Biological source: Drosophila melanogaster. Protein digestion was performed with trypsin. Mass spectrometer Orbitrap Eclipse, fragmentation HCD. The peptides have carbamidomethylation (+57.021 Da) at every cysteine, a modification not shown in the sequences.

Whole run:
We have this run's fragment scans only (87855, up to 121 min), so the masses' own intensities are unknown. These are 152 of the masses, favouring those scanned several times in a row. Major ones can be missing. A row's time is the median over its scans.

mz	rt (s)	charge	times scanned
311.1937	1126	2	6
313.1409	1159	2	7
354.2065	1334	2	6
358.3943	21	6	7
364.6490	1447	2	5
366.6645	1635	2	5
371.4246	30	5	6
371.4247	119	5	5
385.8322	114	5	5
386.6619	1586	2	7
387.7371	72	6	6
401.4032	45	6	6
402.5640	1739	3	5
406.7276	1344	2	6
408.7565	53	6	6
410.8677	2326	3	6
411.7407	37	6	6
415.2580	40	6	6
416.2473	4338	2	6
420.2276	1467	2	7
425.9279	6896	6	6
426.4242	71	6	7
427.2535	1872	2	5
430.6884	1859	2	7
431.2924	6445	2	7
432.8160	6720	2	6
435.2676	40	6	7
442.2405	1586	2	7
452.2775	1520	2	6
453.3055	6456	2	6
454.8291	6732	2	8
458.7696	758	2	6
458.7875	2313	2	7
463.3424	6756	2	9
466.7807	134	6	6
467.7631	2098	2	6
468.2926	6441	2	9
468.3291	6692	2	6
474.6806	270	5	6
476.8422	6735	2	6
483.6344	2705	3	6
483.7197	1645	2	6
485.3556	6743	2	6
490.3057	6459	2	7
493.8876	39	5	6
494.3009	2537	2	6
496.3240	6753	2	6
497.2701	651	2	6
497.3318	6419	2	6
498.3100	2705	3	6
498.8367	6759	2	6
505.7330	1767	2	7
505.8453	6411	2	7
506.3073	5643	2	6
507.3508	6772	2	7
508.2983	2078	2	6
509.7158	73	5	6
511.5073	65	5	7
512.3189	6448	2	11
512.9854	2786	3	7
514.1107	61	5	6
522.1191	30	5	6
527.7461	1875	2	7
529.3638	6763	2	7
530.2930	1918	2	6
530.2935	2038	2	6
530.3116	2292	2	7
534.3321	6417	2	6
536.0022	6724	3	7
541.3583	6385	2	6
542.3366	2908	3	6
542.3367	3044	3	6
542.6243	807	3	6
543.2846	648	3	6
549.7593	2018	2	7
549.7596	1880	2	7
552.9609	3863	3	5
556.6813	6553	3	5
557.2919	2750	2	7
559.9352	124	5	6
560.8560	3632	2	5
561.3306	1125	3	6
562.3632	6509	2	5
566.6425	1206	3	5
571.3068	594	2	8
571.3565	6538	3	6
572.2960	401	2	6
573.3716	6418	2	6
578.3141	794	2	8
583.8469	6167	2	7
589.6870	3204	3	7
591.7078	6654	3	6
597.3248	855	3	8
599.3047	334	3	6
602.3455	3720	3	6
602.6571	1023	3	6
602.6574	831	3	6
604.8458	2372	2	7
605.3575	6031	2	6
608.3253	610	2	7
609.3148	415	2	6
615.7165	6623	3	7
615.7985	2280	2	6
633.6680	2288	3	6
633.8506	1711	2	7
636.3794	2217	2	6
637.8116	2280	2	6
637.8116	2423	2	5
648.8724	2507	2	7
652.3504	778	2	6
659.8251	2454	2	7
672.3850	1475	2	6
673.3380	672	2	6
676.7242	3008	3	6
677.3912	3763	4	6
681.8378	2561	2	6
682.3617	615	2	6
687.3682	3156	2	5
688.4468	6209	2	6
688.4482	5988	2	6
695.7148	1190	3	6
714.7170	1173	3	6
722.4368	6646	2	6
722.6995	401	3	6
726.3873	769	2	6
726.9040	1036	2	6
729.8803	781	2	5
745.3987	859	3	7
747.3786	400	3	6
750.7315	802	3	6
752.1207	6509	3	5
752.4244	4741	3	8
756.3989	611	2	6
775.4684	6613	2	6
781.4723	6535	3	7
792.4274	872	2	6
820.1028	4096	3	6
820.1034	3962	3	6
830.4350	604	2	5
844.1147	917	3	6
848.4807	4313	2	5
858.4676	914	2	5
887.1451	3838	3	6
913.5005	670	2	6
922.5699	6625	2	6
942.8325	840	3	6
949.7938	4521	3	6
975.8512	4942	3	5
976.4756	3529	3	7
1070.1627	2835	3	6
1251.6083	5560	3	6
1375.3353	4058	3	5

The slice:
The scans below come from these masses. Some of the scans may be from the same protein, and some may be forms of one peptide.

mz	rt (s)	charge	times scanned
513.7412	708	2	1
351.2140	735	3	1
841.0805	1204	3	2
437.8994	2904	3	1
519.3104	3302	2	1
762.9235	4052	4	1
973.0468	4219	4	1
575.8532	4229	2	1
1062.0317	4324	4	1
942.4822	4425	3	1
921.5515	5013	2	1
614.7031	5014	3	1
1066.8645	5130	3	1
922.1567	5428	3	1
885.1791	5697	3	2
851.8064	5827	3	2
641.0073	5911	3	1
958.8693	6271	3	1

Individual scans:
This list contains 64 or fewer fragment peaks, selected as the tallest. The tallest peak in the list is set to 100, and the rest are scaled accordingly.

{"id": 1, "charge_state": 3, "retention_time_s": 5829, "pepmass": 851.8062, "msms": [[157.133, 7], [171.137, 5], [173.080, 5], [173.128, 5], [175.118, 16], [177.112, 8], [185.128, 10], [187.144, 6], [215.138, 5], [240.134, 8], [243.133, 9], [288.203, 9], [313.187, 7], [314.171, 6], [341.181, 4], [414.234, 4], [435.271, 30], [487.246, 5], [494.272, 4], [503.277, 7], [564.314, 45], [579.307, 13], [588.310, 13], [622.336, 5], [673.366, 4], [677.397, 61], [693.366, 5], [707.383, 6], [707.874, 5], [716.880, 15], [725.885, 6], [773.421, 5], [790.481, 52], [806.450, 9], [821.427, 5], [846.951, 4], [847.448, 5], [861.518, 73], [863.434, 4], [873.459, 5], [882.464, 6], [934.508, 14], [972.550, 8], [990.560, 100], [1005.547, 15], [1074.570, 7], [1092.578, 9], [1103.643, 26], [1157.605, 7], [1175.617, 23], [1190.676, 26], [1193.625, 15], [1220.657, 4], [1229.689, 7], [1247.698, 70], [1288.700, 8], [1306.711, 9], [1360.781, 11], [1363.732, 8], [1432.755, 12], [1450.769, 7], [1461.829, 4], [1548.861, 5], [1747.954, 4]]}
Potential peptides:
1. LAQTGVHVQASTLGSLEALLEFLR | 0.99
Source protein: Eukaryotic translation initiation factor 5B (eIF5B, Q9NJH7)
Annotated peaks: 157.13 (a(2)), 175.12 (y(1)), 185.13 (b(2)), 187.14 (int. TL-CO), 215.14 (int. TL), 243.13 (int. LE), 288.20 (y(2)), 313.19 (b(3)), 314.17 (int. LEA), 414.23 (b(4)), 435.27 (y(3)), 494.27 (b(10)-H2O++), 503.28 (b(10)++), 564.31 (y(4)), 588.31 (b(12)-H2O++), 673.37 (b(14)-H2O++), 677.40 (y(5)), 707.38 (b(7)), 716.88 (b(15)-H2O++), 725.89 (b(15)++), 773.42 (b(16)-H2O++), 790.48 (y(6)), 806.45 (b(8)), 846.95 (b(17)++), 847.45 (b(17)++ iso1), 861.52 (y(7)), 873.46 (b(18)-H2O++), 882.46 (b(18)++), 934.51 (b(9)), 972.55 (y(8)-H2O), 990.56 (y(8)), 1005.55 (b(10)), 1074.57 (b(11)-H2O), 1092.58 (b(11)), 1103.64 (y(9)), 1175.62 (b(12)-H2O), 1190.68 (y(10)), 1193.63 (b(12)), 1220.66 (y(23)++), 1229.69 (y(11)-H2O), 1247.70 (y(11)), 1288.70 (b(13)-H2O), 1306.71 (b(13)), 1360.78 (y(12)), 1363.73 (b(14)), 1432.76 (b(15)-H2O), 1450.77 (b(15)), 1461.83 (y(13)), 1548.86 (y(14)), 1747.95 (y(16))

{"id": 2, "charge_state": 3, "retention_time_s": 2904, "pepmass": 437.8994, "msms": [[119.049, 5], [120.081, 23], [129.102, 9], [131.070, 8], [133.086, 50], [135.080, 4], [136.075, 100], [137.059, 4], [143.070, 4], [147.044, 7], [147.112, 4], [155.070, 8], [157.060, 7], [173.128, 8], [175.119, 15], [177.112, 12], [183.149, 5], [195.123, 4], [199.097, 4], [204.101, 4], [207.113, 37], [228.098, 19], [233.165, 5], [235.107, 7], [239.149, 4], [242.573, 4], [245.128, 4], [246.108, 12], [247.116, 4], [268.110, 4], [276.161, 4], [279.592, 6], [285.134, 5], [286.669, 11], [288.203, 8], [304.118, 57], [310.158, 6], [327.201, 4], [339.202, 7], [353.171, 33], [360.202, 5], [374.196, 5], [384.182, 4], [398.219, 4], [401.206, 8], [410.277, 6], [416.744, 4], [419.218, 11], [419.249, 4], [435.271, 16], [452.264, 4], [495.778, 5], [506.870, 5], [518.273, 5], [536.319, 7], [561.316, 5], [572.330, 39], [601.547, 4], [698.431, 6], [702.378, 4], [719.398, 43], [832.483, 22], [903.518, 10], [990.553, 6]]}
Potential peptides:
1. YASSALFHFLR | 0.99
Source protein: Tubulin-specific chaperone D (Tbcd, Q9VQ78)
Annotated peaks: 120.08 (imm(F)), 136.08 (imm(Y)), 175.12 (y(1)), 207.11 (a(2)), 228.10 (int. ASS-H2O), 235.11 (b(2)), 246.11 (int. ASS), 285.13 (int. FH), 286.67 (y(4)++), 288.20 (y(2)), 360.20 (y(5)++), 398.22 (int. LFH), 416.74 (y(6)++), 435.27 (y(3)), 452.26 (y(7)++), 495.78 (y(8)++), 572.33 (y(4)), 702.38 (y(5)-NH3), 719.40 (y(5)), 832.48 (y(6)), 903.52 (y(7)), 990.55 (y(8))

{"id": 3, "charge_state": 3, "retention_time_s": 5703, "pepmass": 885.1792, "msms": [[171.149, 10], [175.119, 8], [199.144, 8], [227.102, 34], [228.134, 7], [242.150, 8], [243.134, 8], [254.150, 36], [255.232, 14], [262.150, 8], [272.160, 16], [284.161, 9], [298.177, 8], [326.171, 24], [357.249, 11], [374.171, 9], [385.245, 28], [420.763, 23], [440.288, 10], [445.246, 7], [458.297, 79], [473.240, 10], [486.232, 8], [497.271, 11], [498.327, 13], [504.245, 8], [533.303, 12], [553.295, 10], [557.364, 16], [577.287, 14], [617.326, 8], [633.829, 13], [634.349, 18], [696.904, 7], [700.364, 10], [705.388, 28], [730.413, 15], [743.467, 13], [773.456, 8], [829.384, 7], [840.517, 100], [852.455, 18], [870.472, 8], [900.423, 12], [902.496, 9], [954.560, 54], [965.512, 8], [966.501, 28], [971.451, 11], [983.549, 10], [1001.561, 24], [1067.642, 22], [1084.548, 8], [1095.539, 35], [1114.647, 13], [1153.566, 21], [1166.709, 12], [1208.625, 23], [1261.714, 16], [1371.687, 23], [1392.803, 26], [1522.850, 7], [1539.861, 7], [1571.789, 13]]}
Potential peptides:
1. GTLIIQFEVIFPEVINPSVVPTLK | 0.99
Source protein: DnaJ-like-2, isoform A (Droj2, Q9VFV9)
Annotated peaks: 227.10 (int. PE), 228.13 (int. IN), 242.15 (int. IQ), 254.15 (b(3)-H2O), 272.16 (b(3)), 284.16 (int. PSV), 298.18 (int. VPT), 326.17 (int. PEV), 357.25 (a(4)), 374.17 (int. FPE), 385.25 (b(4)), 420.76 (y(8)++), 440.29 (y(4)-H2O), 458.30 (y(4)), 473.24 (int. FPEV), 498.33 (b(5)), 504.25 (int. QFEV), 553.30 (int. PEVIN), 557.36 (y(5)), 696.90 (y(13)++), 743.47 (y(7)), 773.46 (b(7)), 840.52 (y(8)), 902.50 (b(8)), 954.56 (y(9)), 983.55 (b(9)-H2O), 1001.56 (b(9)), 1067.64 (y(10)), 1114.65 (b(10)), 1166.71 (y(11)), 1261.71 (b(11)), 1392.80 (y(13)), 1522.85 (y(14)-NH3), 1539.86 (y(14))
Further peaks fit a co-eluting peptide: VVAGGGCVEAALSIYLENFATSLASR [z=3] - 175.12 (y(1)), 199.14 (b(2)), 262.15 (y(2)), 533.30 (y(5)), 634.35 (y(6)), 705.39 (y(7)), 829.38 (b(9)), 852.46 (y(8)), 900.42 (b(10)), 966.50 (y(9)), 1084.55 (b(12)), 1095.54 (y(10)), 1208.63 (y(11)), 1371.69 (y(12))

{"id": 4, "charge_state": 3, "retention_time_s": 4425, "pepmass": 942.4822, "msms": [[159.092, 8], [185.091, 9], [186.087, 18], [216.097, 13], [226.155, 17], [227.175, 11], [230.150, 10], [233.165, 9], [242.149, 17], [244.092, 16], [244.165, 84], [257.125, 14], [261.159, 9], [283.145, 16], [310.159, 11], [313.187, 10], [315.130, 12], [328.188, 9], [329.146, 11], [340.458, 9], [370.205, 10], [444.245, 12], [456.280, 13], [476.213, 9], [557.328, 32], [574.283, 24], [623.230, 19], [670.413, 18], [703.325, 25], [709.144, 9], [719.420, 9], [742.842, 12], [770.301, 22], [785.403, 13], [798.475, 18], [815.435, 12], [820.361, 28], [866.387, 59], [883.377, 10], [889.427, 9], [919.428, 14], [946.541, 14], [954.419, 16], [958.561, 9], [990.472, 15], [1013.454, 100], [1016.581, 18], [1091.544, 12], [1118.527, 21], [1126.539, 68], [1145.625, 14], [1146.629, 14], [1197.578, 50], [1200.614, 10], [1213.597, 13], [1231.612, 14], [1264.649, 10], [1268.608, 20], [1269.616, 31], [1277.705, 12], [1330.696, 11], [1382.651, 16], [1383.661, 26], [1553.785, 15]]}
Potential peptides:
1. TKDVILQFAEQGLNAALFYENTDPK | 0.99
Source protein: Eukaryotic translation initiation factor 5B (eIF5B, Q9NJH7)
Annotated peaks: 186.09 (int. QG), 216.10 (int. NT), 226.16 (y(2)-H2O), 227.18 (int. IL), 230.15 (b(2)), 233.17 (int. LF-CO), 242.15 (int. LQ), 244.09 (int. EN), 244.17 (y(2)), 257.13 (int. NAA), 261.16 (int. LF), 315.13 (int. EQG), 328.19 (int. DVI), 329.15 (int. AEQ), 444.25 (b(4)), 456.28 (int. KDVI), 476.21 (int. QFAE), 557.33 (b(5)), 574.28 (y(5)), 670.41 (b(6)), 703.33 (y(6)), 798.48 (b(7)), 866.39 (y(7)), 1013.45 (y(8)), 1016.58 (b(9)), 1126.54 (y(9)), 1145.63 (b(10)), 1146.63 (b(10) iso1), 1197.58 (y(10)), 1268.61 (y(11)), 1269.62 (y(11) iso1), 1330.70 (b(12)), 1382.65 (y(12)), 1383.66 (y(12) iso1)

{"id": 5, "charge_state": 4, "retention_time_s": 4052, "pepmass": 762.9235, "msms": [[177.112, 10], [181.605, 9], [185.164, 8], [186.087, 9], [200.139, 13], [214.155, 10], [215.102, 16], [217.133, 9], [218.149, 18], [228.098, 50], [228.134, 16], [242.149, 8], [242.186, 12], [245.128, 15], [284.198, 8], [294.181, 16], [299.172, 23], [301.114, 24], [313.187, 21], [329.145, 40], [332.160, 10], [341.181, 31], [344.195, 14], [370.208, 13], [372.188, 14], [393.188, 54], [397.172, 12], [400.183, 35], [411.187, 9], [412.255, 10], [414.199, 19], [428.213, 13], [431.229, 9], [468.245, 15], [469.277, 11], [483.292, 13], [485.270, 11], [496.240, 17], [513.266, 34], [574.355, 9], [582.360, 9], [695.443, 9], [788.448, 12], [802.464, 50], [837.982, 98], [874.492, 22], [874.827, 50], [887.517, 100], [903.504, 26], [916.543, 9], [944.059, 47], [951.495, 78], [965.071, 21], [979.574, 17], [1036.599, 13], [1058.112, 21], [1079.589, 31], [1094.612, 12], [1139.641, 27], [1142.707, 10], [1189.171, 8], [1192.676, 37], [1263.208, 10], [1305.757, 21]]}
Potential peptides:
1. [Acetyl]-ANLSPFVYWSQTKQTLLLKVDLKDAK | 0.90
Source protein: Very-long-chain (3R)-3-hydroxyacyl-CoA dehydratase (Hacd2, Q8SYI0)
Annotated peaks: 200.14 (y(2)-H2O), 218.15 (y(2)), 228.10 (b(2)), 313.19 (a(3)), 332.16 (int. SPF), 341.18 (b(3)), 344.20 (int. PFV), 411.19 (b(4)-NH3), 428.21 (b(4)), 431.23 (int. SPFV), 574.36 (y(5)), 788.45 (y(7)), 874.49 (y(22)+++), 874.83 (y(22)+++ iso1), 903.50 (y(23)+++), 916.54 (y(8)), 965.07 (y(17)++), 1058.11 (y(18)++), 1139.64 (y(19)++), 1142.71 (y(10)), 1189.17 (y(20)++)

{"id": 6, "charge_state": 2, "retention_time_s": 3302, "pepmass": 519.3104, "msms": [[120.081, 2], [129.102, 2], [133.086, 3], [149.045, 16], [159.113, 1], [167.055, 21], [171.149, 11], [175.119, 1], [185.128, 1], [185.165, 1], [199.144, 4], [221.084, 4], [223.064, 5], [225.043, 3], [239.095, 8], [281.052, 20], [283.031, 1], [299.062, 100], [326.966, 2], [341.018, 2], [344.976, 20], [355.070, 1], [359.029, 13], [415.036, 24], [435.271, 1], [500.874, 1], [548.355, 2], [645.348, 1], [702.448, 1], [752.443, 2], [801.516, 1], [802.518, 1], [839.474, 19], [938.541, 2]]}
Potential peptides:
1. VVSGFIFLR | 0.90
Source protein: GH13542p (vap, Q8IR23)
Annotated peaks: 120.08 (imm(F)), 171.15 (a(2)), 175.12 (y(1)), 199.14 (b(2)), 435.27 (y(3)), 548.36 (y(4)), 752.44 (y(6)), 839.47 (y(7)), 938.54 (y(8))

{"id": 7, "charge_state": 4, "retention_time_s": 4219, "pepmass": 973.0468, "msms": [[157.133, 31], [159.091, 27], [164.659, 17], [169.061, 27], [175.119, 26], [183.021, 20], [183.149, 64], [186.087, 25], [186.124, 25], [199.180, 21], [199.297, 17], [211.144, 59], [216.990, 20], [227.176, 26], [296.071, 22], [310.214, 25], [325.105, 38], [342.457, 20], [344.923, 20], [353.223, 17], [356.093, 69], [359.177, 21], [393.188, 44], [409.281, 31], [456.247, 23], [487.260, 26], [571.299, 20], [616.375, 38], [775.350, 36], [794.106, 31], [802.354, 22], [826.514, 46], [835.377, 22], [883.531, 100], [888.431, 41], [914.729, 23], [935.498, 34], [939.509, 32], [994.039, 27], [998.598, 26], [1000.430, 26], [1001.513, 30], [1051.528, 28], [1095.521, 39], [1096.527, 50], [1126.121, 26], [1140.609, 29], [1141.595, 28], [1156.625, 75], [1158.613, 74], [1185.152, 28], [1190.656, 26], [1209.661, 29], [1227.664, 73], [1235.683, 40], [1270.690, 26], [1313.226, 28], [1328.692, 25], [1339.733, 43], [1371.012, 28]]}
Potential peptides:
1. ALPGLGTTIDAILINGKLREGQTMVVAGTDGPIVTQIR | 0.90
Source protein: Eukaryotic translation initiation factor 5B (eIF5B, Q9NJH7)
Annotated peaks: 157.13 (a(2)), 175.12 (y(1)), 310.21 (int. PIV), 616.38 (y(5)), 826.51 (y(7)), 883.53 (y(8)), 939.51 (b(10)), 1156.63 (y(11)), 1185.15 (y(22)++), 1209.66 (y(12)-H2O), 1227.66 (y(12)), 1235.68 (y(36)+++), 1270.69 (y(24)++)

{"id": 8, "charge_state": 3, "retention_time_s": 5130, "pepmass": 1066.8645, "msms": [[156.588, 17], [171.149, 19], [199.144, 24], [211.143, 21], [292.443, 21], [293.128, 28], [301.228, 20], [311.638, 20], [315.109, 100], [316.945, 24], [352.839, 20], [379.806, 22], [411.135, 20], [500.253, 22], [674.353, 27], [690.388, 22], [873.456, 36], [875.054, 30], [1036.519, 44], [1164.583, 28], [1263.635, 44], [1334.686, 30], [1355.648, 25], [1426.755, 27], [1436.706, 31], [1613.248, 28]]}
Potential peptides:
1. VVFSGSLLFFSDESFTTAVQYAQSGVFHK | 0.90
Source protein: Dolichyl-diphosphooligosaccharide--protein glycosyltransferase 48 kDa subunit (Ost48, Q24319)
Annotated peaks: 171.15 (a(2)), 199.14 (b(2)), 674.35 (y(6)), 690.39 (b(7)), 873.46 (y(8)), 1036.52 (y(9)), 1164.58 (y(10)), 1263.64 (y(11)), 1334.69 (y(12))

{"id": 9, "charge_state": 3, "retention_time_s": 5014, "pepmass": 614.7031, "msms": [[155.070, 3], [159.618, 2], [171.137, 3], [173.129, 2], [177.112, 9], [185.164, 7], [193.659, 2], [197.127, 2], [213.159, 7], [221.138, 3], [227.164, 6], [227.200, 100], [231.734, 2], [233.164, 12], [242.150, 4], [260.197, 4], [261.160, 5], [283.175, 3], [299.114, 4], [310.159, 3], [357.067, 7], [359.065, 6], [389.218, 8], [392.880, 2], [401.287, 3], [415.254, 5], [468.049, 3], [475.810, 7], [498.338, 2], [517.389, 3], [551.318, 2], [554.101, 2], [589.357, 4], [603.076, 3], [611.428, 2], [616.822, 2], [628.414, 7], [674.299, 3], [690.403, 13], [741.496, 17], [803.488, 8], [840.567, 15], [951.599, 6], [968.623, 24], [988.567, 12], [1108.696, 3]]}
Potential peptides:
1. VLLGLSASIGQLTESLIK | 0.90
Source protein: Tubulin-specific chaperone D (Tbcd, Q9VQ78)
Annotated peaks: 185.16 (a(2)), 213.16 (b(2)), 260.20 (y(2)), 589.36 (y(5)), 690.40 (y(6)), 803.49 (y(7)), 988.57 (y(9))
Further peaks fit a co-eluting peptide: FLQVLNLILR [z=2] - 261.16 (b(2)), 389.22 (b(3)), 401.29 (y(3)), 628.41 (y(5)), 741.50 (y(6)), 840.57 (y(7)), 968.62 (y(8))

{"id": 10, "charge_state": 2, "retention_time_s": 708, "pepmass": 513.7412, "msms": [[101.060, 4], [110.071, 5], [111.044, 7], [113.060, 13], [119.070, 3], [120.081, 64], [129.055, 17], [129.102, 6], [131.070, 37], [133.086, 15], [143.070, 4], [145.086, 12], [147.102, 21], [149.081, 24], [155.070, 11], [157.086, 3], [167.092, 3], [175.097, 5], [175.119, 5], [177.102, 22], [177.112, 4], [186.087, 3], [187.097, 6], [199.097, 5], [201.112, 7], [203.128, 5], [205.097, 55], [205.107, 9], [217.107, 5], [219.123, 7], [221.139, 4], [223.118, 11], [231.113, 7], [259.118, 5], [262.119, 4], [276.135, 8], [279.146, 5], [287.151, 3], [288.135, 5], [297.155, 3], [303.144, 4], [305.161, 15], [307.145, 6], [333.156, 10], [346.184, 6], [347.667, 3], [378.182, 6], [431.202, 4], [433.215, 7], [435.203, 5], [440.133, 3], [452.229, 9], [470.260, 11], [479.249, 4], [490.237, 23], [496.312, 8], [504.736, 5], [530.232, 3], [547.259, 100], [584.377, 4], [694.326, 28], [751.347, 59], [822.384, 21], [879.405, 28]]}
Potential peptides:
1. FGAGFGGSGGGR | 0.99
Source protein: DnaJ-like-2, isoform A (Droj2, Q9VFV9)
Annotated peaks: 120.08 (imm(F)), 175.12 (y(1)), 177.10 (a(2)), 186.09 (int. GAG), 205.10 (b(2)), 262.12 (int. GFG), 276.14 (b(3)), 305.16 (a(4)), 333.16 (b(4)), 346.18 (y(4)), 347.67 (y(8)++), 431.20 (y(11)-H2O++), 433.22 (y(5)), 490.24 (y(6)), 504.74 (parent-H2O++), 530.23 (y(7)-NH3), 547.26 (y(7)), 694.33 (y(8)), 751.35 (y(9)), 822.38 (y(10)), 879.41 (y(11))

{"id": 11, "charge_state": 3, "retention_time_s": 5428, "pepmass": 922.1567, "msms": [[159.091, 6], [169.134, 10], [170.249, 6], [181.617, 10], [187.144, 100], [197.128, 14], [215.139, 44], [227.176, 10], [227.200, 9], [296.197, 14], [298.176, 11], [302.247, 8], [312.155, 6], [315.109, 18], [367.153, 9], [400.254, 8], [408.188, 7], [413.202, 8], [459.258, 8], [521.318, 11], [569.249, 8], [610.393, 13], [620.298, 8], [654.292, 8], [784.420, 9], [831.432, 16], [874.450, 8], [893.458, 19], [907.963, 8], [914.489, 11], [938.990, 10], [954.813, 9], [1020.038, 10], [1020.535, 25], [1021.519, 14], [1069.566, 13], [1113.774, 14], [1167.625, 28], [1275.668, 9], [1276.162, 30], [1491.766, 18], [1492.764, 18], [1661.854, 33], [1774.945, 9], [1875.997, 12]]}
Potential peptides:
1. TITDPVVYTIGIEELVQGEWRAFK | 0.90
Source protein: Dolichyl-diphosphooligosaccharide--protein glycosyltransferase 48 kDa subunit (Ost48, Q24319)
Annotated peaks: 159.09 (imm(W)), 187.14 (a(2)), 197.13 (b(2)-H2O), 215.14 (b(2)), 296.20 (int. PVV), 298.18 (b(3)-H2O), 312.16 (int. DPV), 413.20 (b(4)-H2O), 459.26 (int. PVVY), 521.32 (y(4)), 831.43 (y(14)++), 893.46 (y(7)), 1020.04 (y(17)++), 1021.52 (y(8)), 1069.57 (y(18)++), 1167.63 (y(20)++), 1275.67 (y(22)++), 1491.77 (y(12)), 1492.76 (y(12) iso1), 1661.85 (y(14)), 1774.95 (y(15)), 1876.00 (y(16))

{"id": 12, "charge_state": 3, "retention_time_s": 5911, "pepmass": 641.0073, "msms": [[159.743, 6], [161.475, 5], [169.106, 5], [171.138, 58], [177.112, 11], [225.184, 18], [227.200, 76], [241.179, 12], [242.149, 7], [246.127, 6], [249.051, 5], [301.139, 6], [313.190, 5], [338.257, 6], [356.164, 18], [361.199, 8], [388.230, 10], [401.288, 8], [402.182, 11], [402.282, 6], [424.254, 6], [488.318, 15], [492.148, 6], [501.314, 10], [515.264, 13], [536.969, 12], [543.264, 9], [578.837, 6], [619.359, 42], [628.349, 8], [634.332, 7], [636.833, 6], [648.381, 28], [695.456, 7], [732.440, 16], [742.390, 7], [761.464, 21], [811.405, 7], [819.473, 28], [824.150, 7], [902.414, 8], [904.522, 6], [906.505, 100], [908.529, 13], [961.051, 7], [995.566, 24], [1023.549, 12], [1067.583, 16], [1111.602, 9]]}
Potential peptides:
1. LQCIINCISSIMSLLR | 0.99
Source protein: Receptor-mediated endocytosis protein 6 homolog (CG1657, Q9VZ08)
Annotated peaks: 242.15 (b(2)), 401.29 (y(3)), 402.18 (b(3)), 488.32 (y(4)), 515.26 (b(4)), 619.36 (y(5)), 628.35 (b(5)), 732.44 (y(6)), 742.39 (b(6)), 819.47 (y(7)), 902.41 (b(7)), 906.51 (y(8))

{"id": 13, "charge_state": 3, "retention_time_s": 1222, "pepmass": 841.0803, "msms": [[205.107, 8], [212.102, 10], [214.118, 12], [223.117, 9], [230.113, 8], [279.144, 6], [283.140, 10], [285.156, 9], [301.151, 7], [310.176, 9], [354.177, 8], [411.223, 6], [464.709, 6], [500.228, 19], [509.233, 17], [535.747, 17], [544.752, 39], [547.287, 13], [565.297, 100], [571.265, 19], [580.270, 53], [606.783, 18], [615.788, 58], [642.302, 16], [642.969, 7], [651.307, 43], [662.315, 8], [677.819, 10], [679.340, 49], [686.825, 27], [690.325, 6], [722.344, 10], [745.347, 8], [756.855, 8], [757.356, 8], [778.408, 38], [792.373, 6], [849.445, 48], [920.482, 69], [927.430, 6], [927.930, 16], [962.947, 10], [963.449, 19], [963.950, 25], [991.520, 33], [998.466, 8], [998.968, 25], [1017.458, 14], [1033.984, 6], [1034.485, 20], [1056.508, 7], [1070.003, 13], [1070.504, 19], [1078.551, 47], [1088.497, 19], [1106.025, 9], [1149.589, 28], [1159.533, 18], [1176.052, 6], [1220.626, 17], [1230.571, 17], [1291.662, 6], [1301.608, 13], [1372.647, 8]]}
Potential peptides: no confident match

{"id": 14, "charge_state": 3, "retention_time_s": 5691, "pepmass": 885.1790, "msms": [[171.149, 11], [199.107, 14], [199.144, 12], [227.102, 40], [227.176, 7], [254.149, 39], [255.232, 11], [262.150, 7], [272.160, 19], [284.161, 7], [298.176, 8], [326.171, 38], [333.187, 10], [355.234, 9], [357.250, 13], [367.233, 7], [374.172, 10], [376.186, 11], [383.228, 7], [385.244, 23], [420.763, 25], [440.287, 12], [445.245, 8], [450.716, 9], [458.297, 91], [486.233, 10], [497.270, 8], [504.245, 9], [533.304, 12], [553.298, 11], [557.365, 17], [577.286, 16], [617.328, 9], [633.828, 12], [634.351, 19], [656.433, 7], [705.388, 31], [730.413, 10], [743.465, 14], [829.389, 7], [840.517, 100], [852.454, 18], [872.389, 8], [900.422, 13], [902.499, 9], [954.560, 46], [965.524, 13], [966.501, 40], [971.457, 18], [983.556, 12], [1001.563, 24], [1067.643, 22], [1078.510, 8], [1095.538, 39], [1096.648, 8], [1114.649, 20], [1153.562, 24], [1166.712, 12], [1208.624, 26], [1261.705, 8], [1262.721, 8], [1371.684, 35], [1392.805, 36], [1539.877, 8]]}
Same precursor as scan 3 and at about the same time. Recurring here: that scan's y(7), y(8), y(8)++, y(9), y(10), y(11), y(13) and y(14).
Potential peptides:
1. GTLIIQFEVIFPEVINPSVVPTLK | 0.99
Source protein: DnaJ-like-2, isoform A (Droj2, Q9VFV9)
Annotated peaks: 199.11 (int. PT), 227.10 (int. PE), 227.18 (int. LI), 254.15 (b(3)-H2O), 272.16 (b(3)), 284.16 (int. PSV), 298.18 (int. VPT), 326.17 (int. PEV), 355.23 (int. IIQ), 357.25 (a(4)), 367.23 (b(4)-H2O), 374.17 (int. FPE), 376.19 (int. FEV), 383.23 (int. PSVV), 385.24 (b(4)), 420.76 (y(8)++), 440.29 (y(4)-H2O), 458.30 (y(4)), 504.25 (int. QFEV), 553.30 (int. PEVIN), 557.37 (y(5)), 656.43 (y(6)), 743.47 (y(7)), 840.52 (y(8)), 902.50 (b(8)), 954.56 (y(9)), 983.56 (b(9)-H2O), 1001.56 (b(9)), 1067.64 (y(10)), 1096.65 (b(10)-H2O), 1114.65 (b(10)), 1166.71 (y(11)), 1392.81 (y(13)), 1539.88 (y(14))
Further peaks fit a co-eluting peptide: VVAGGGCVEAALSIYLENFATSLASR [z=3] - 199.14 (b(2)), 262.15 (y(2)), 333.19 (y(3)), 533.30 (y(5)), 634.35 (y(6)), 705.39 (y(7)), 829.39 (b(9)), 852.45 (y(8)), 900.42 (b(10)), 966.50 (y(9)), 971.46 (b(11)), 1095.54 (y(10)), 1208.62 (y(11)), 1371.68 (y(12))

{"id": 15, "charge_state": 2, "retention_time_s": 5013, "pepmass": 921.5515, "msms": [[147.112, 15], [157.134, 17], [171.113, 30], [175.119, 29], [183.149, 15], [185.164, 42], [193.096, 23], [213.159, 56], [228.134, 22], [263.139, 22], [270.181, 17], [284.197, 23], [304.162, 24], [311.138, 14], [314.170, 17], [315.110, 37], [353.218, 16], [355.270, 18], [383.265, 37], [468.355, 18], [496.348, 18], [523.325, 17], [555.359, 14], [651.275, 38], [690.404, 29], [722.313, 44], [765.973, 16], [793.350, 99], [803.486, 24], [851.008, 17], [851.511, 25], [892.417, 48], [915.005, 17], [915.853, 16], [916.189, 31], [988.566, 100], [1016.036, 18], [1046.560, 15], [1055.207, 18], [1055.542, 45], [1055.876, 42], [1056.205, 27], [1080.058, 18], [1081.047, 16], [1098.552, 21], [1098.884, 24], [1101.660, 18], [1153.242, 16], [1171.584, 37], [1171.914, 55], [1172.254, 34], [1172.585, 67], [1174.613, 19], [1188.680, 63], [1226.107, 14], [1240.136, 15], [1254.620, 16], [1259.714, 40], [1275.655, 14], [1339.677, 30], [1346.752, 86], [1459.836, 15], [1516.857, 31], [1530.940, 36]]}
The same neutral mass as scan 9, in a different charge state and at about the same time. Shared peaks include scan 9's b(2), y(6), y(7) and y(9).
Potential peptides:
1. VLLGLSASIGQLTESLIK | 0.99
Source protein: Tubulin-specific chaperone D (Tbcd, Q9VQ78)
Annotated peaks: 147.11 (y(1)), 185.16 (a(2)), 213.16 (b(2)), 284.20 (int. LLG), 355.27 (y(3)-H2O), 383.27 (b(4)), 468.36 (a(5)), 496.35 (b(5)), 690.40 (y(6)), 803.49 (y(7)), 988.57 (y(9)), 1101.66 (y(10)), 1188.68 (y(11)), 1259.71 (y(12)), 1346.75 (y(13)), 1459.84 (y(14)), 1516.86 (y(15))
Further peaks fit a co-eluting peptide: GLGYEPTVMVRSIVLRGFDQQMAELVAASMEER [z=4] - 171.11 (b(2)), 175.12 (y(1)), 228.13 (b(3)), 304.16 (y(2)), 651.28 (y(5)), 722.31 (y(6)), 793.35 (y(7)), 892.42 (y(8))

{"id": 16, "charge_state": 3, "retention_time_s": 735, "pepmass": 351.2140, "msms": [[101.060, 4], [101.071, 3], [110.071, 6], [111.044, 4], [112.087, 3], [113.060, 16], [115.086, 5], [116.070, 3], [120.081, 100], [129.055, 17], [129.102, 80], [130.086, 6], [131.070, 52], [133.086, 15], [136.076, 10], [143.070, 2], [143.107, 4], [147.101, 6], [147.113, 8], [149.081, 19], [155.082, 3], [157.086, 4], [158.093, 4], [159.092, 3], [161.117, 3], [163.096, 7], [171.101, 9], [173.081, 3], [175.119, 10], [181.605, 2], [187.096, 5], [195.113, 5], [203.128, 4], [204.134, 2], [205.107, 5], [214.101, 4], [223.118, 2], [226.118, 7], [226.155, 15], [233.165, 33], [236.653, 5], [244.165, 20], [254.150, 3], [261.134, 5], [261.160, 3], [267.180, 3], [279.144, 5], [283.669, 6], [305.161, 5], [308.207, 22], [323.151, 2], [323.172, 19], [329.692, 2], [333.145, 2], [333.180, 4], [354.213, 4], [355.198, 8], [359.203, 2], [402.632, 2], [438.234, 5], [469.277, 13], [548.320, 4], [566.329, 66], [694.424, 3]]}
Potential peptides:
1. FLPKPPQPK | 0.99
Source protein: H/ACA ribonucleoprotein complex subunit 1 (Gar1, Q7KVQ0)
Annotated peaks: 101.07 (imm(Q)), 120.08 (imm(F)), 129.10 (y(1)-H2O), 130.09 (y(1)-NH3), 147.11 (y(1)), 226.16 (y(2)-H2O), 233.17 (a(2)), 244.17 (y(2)), 261.16 (b(2)), 283.67 (y(5)++), 323.17 (int. PPQ), 354.21 (y(3)-H2O), 355.20 (y(3)-NH3), 469.28 (y(4)), 548.32 (int. PKPPQ), 566.33 (y(5)), 694.42 (y(6))

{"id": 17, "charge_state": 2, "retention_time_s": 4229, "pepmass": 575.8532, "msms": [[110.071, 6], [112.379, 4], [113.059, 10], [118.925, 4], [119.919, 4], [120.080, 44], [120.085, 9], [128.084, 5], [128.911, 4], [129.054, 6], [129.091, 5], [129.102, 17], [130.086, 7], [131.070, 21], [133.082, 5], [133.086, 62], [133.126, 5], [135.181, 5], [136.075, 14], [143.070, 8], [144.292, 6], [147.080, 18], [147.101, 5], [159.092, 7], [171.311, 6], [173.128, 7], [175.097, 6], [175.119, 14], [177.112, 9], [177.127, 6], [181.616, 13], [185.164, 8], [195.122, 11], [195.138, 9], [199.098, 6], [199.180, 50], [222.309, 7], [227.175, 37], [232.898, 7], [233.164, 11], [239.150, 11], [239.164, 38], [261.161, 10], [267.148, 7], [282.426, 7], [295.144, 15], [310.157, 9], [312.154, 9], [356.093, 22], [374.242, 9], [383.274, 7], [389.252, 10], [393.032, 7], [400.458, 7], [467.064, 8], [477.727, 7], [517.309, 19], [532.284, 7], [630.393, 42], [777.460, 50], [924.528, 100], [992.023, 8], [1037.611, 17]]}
Potential peptides:
1. ILFFLQITR | 0.99
Source protein: Mediator of RNA polymerase II transcription subunit 14 (MED14, Q9W0P8)
Annotated peaks: 120.08 (imm(F)), 175.12 (y(1)), 199.18 (a(2)), 227.18 (b(2)), 233.16 (int. LF-CO), 261.16 (int. LF), 267.15 (int. FF-CO), 295.14 (int. FF), 374.24 (b(3)), 389.25 (y(3)), 517.31 (y(4)), 630.39 (y(5)), 777.46 (y(6)), 924.53 (y(7)), 1037.61 (y(8))

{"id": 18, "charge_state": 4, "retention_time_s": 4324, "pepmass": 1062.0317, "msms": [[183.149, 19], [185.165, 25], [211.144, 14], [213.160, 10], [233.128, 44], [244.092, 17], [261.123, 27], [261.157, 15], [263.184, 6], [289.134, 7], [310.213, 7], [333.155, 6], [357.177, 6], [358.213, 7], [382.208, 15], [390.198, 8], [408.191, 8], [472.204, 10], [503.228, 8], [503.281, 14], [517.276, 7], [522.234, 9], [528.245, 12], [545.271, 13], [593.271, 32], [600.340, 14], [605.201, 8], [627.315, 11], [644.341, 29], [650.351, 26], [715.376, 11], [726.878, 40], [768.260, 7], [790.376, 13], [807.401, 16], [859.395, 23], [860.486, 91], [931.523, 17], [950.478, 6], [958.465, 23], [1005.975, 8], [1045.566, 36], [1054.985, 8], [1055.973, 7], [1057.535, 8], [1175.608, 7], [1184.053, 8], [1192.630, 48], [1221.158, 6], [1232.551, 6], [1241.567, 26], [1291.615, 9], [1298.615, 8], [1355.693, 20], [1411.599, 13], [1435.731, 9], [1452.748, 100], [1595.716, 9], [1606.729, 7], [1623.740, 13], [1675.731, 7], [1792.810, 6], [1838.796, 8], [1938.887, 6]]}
Potential peptides:
1. VIPLGNYVYSCQNDLVCKVDIQDVPYFNAPIFLENK | 0.90
Source protein: H/ACA ribonucleoprotein complex subunit 1 (Gar1, Q7KVQ0)
Annotated peaks: 183.15 (int. IP-CO), 185.17 (a(2)), 211.14 (int. IP), 213.16 (b(2)), 233.13 (int. PY-CO), 244.09 (int. QD), 261.12 (int. PY), 261.16 (y(2)), 289.13 (int. CK), 310.21 (b(3)), 333.16 (int. FNA), 357.18 (int. DIQ), 358.21 (int. PIF), 382.21 (int. PLGN), 390.20 (y(3)), 408.19 (int. PYF), 472.20 (int. DIQD), 503.23 (int. CKVD), 503.28 (y(4)), 522.23 (int. PYFN), 545.27 (int. PLGNY), 593.27 (int. PYFNA), 600.34 (int. PIFLE), 644.34 (int. PLGNYV), 650.35 (y(5)), 726.88 (y(12)++), 860.49 (y(7)), 931.52 (y(8)), 1045.57 (y(9)), 1057.54 (parent-H2O++++), 1175.61 (y(10)-NH3), 1192.63 (y(10)), 1355.69 (y(11)), 1435.73 (y(12)-NH3), 1452.75 (y(12)), 1606.73 (b(14)-NH3), 1623.74 (b(14))

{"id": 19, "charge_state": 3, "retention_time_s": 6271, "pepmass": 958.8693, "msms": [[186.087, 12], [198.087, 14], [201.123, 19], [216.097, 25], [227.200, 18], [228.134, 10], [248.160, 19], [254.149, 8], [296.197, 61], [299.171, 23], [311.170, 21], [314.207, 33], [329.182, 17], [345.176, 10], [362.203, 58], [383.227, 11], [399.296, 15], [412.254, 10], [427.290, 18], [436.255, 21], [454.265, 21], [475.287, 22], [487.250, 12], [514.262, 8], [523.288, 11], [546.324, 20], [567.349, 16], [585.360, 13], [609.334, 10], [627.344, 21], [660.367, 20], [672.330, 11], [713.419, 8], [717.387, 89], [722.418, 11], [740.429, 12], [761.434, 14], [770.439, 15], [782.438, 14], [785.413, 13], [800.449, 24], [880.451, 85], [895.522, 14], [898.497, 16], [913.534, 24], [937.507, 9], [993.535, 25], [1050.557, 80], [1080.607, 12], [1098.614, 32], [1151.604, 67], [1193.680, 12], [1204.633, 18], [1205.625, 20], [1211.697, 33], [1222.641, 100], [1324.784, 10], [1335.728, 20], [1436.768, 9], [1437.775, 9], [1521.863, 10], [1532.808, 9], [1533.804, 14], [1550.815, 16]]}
Potential peptides:
1. LSLLSASQLGQIINTIATGLYGNAINTK | 0.98
Source protein: Receptor-mediated endocytosis protein 6 homolog (CG1657, Q9VZ08)
Annotated peaks: 186.09 (int. GQ), 198.09 (int. SQ-H2O), 201.12 (b(2)), 216.10 (int. SQ), 228.13 (int. IN), 248.16 (y(2)), 296.20 (b(3)-H2O), 299.17 (int. QLG), 311.17 (int. SQL-H2O), 314.21 (b(3)), 329.18 (int. SQL), 345.18 (y(3)-NH3), 362.20 (y(3)), 399.30 (a(4)), 412.25 (int. LGQI), 427.29 (b(4)), 475.29 (y(4)), 546.32 (y(5)), 567.35 (b(6)-H2O), 585.36 (b(6)), 660.37 (y(6)), 717.39 (y(7)), 782.44 (b(8)-H2O), 800.45 (b(8)), 880.45 (y(8)), 895.52 (b(9)-H2O), 913.53 (b(9)), 993.54 (y(9)), 1050.56 (y(10)), 1080.61 (b(11)-H2O), 1098.61 (b(11)), 1151.60 (y(11)), 1193.68 (b(12)-H2O), 1204.63 (y(12)-H2O), 1205.63 (y(12)-H2O iso1), 1211.70 (b(12)), 1222.64 (y(12)), 1324.78 (b(13)), 1335.73 (y(13)), 1436.77 (y(14)), 1437.78 (y(14) iso1), 1521.86 (b(15)-H2O), 1532.81 (y(15)-H2O), 1533.80 (y(15)-H2O iso1), 1550.82 (y(15))

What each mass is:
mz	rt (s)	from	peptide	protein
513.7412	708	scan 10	FGAGFGGSGGGR	Droj2
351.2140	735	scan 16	FLPKPPQPK	Gar1
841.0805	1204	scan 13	unassigned	-
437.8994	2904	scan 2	YASSALFHFLR	Tbcd
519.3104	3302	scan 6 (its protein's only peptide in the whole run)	VVSGFIFLR	vap (rests on one peptide)
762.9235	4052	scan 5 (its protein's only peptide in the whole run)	[Acetyl]-ANLSPFVYWSQTKQTLLLKVDLKDAK	Hacd2 (rests on one peptide)
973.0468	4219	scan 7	ALPGLGTTIDAILINGKLREGQTMVVAGTDGPIVTQIR	eIF5B
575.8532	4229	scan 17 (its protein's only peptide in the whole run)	ILFFLQITR	MED14 (rests on one peptide)
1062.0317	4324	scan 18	VIPLGNYVYSCQNDLVCKVDIQDVPYFNAPIFLENK	Gar1
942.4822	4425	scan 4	TKDVILQFAEQGLNAALFYENTDPK	eIF5B
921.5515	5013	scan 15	VLLGLSASIGQLTESLIK	Tbcd
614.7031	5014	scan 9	VLLGLSASIGQLTESLIK	Tbcd
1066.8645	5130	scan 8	VVFSGSLLFFSDESFTTAVQYAQSGVFHK	Ost48
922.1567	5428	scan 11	TITDPVVYTIGIEELVQGEWRAFK	Ost48
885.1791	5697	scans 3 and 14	GTLIIQFEVIFPEVINPSVVPTLK	Droj2
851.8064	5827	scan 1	LAQTGVHVQASTLGSLEALLEFLR	eIF5B
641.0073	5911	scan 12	LQCIINCISSIMSLLR	CG1657
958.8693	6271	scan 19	LSLLSASQLGQIINTIATGLYGNAINTK	CG1657

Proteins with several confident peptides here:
- Scans 1, 4 and 7: 3 peptides of Eukaryotic translation initiation factor 5B (eIF5B, Q9NJH7). These scans cover residues 715-739, 789-826 and 900-923 of its 1144 residues.
- Scans 2, 9 and 15: 2 peptides of Tubulin-specific chaperone D (Tbcd, Q9VQ78). These scans cover residues 973-1001 of its 1189 residues.
- Scans 3, 10 and 14: 2 peptides of DnaJ-like-2, isoform A (Droj2, Q9VFV9). These scans cover residues 93-104 and 324-347 of its 403 residues.
- Scans 8 and 11: 2 peptides of Dolichyl-diphosphooligosaccharide--protein glycosyltransferase 48 kDa subunit (Ost48, Q24319). These scans cover residues 238-266 and 309-332 of its 449 residues.
- Scans 12 and 19: 2 peptides of Receptor-mediated endocytosis protein 6 homolog (CG1657, Q9VZ08). These scans cover residues 127-154 and 1629-1644 of its 1712 residues.
- Scans 16 and 18: 2 peptides of H/ACA ribonucleoprotein complex subunit 1 (Gar1, Q7KVQ0). These scans cover residues 69-104 and 154-162 of its 237 residues.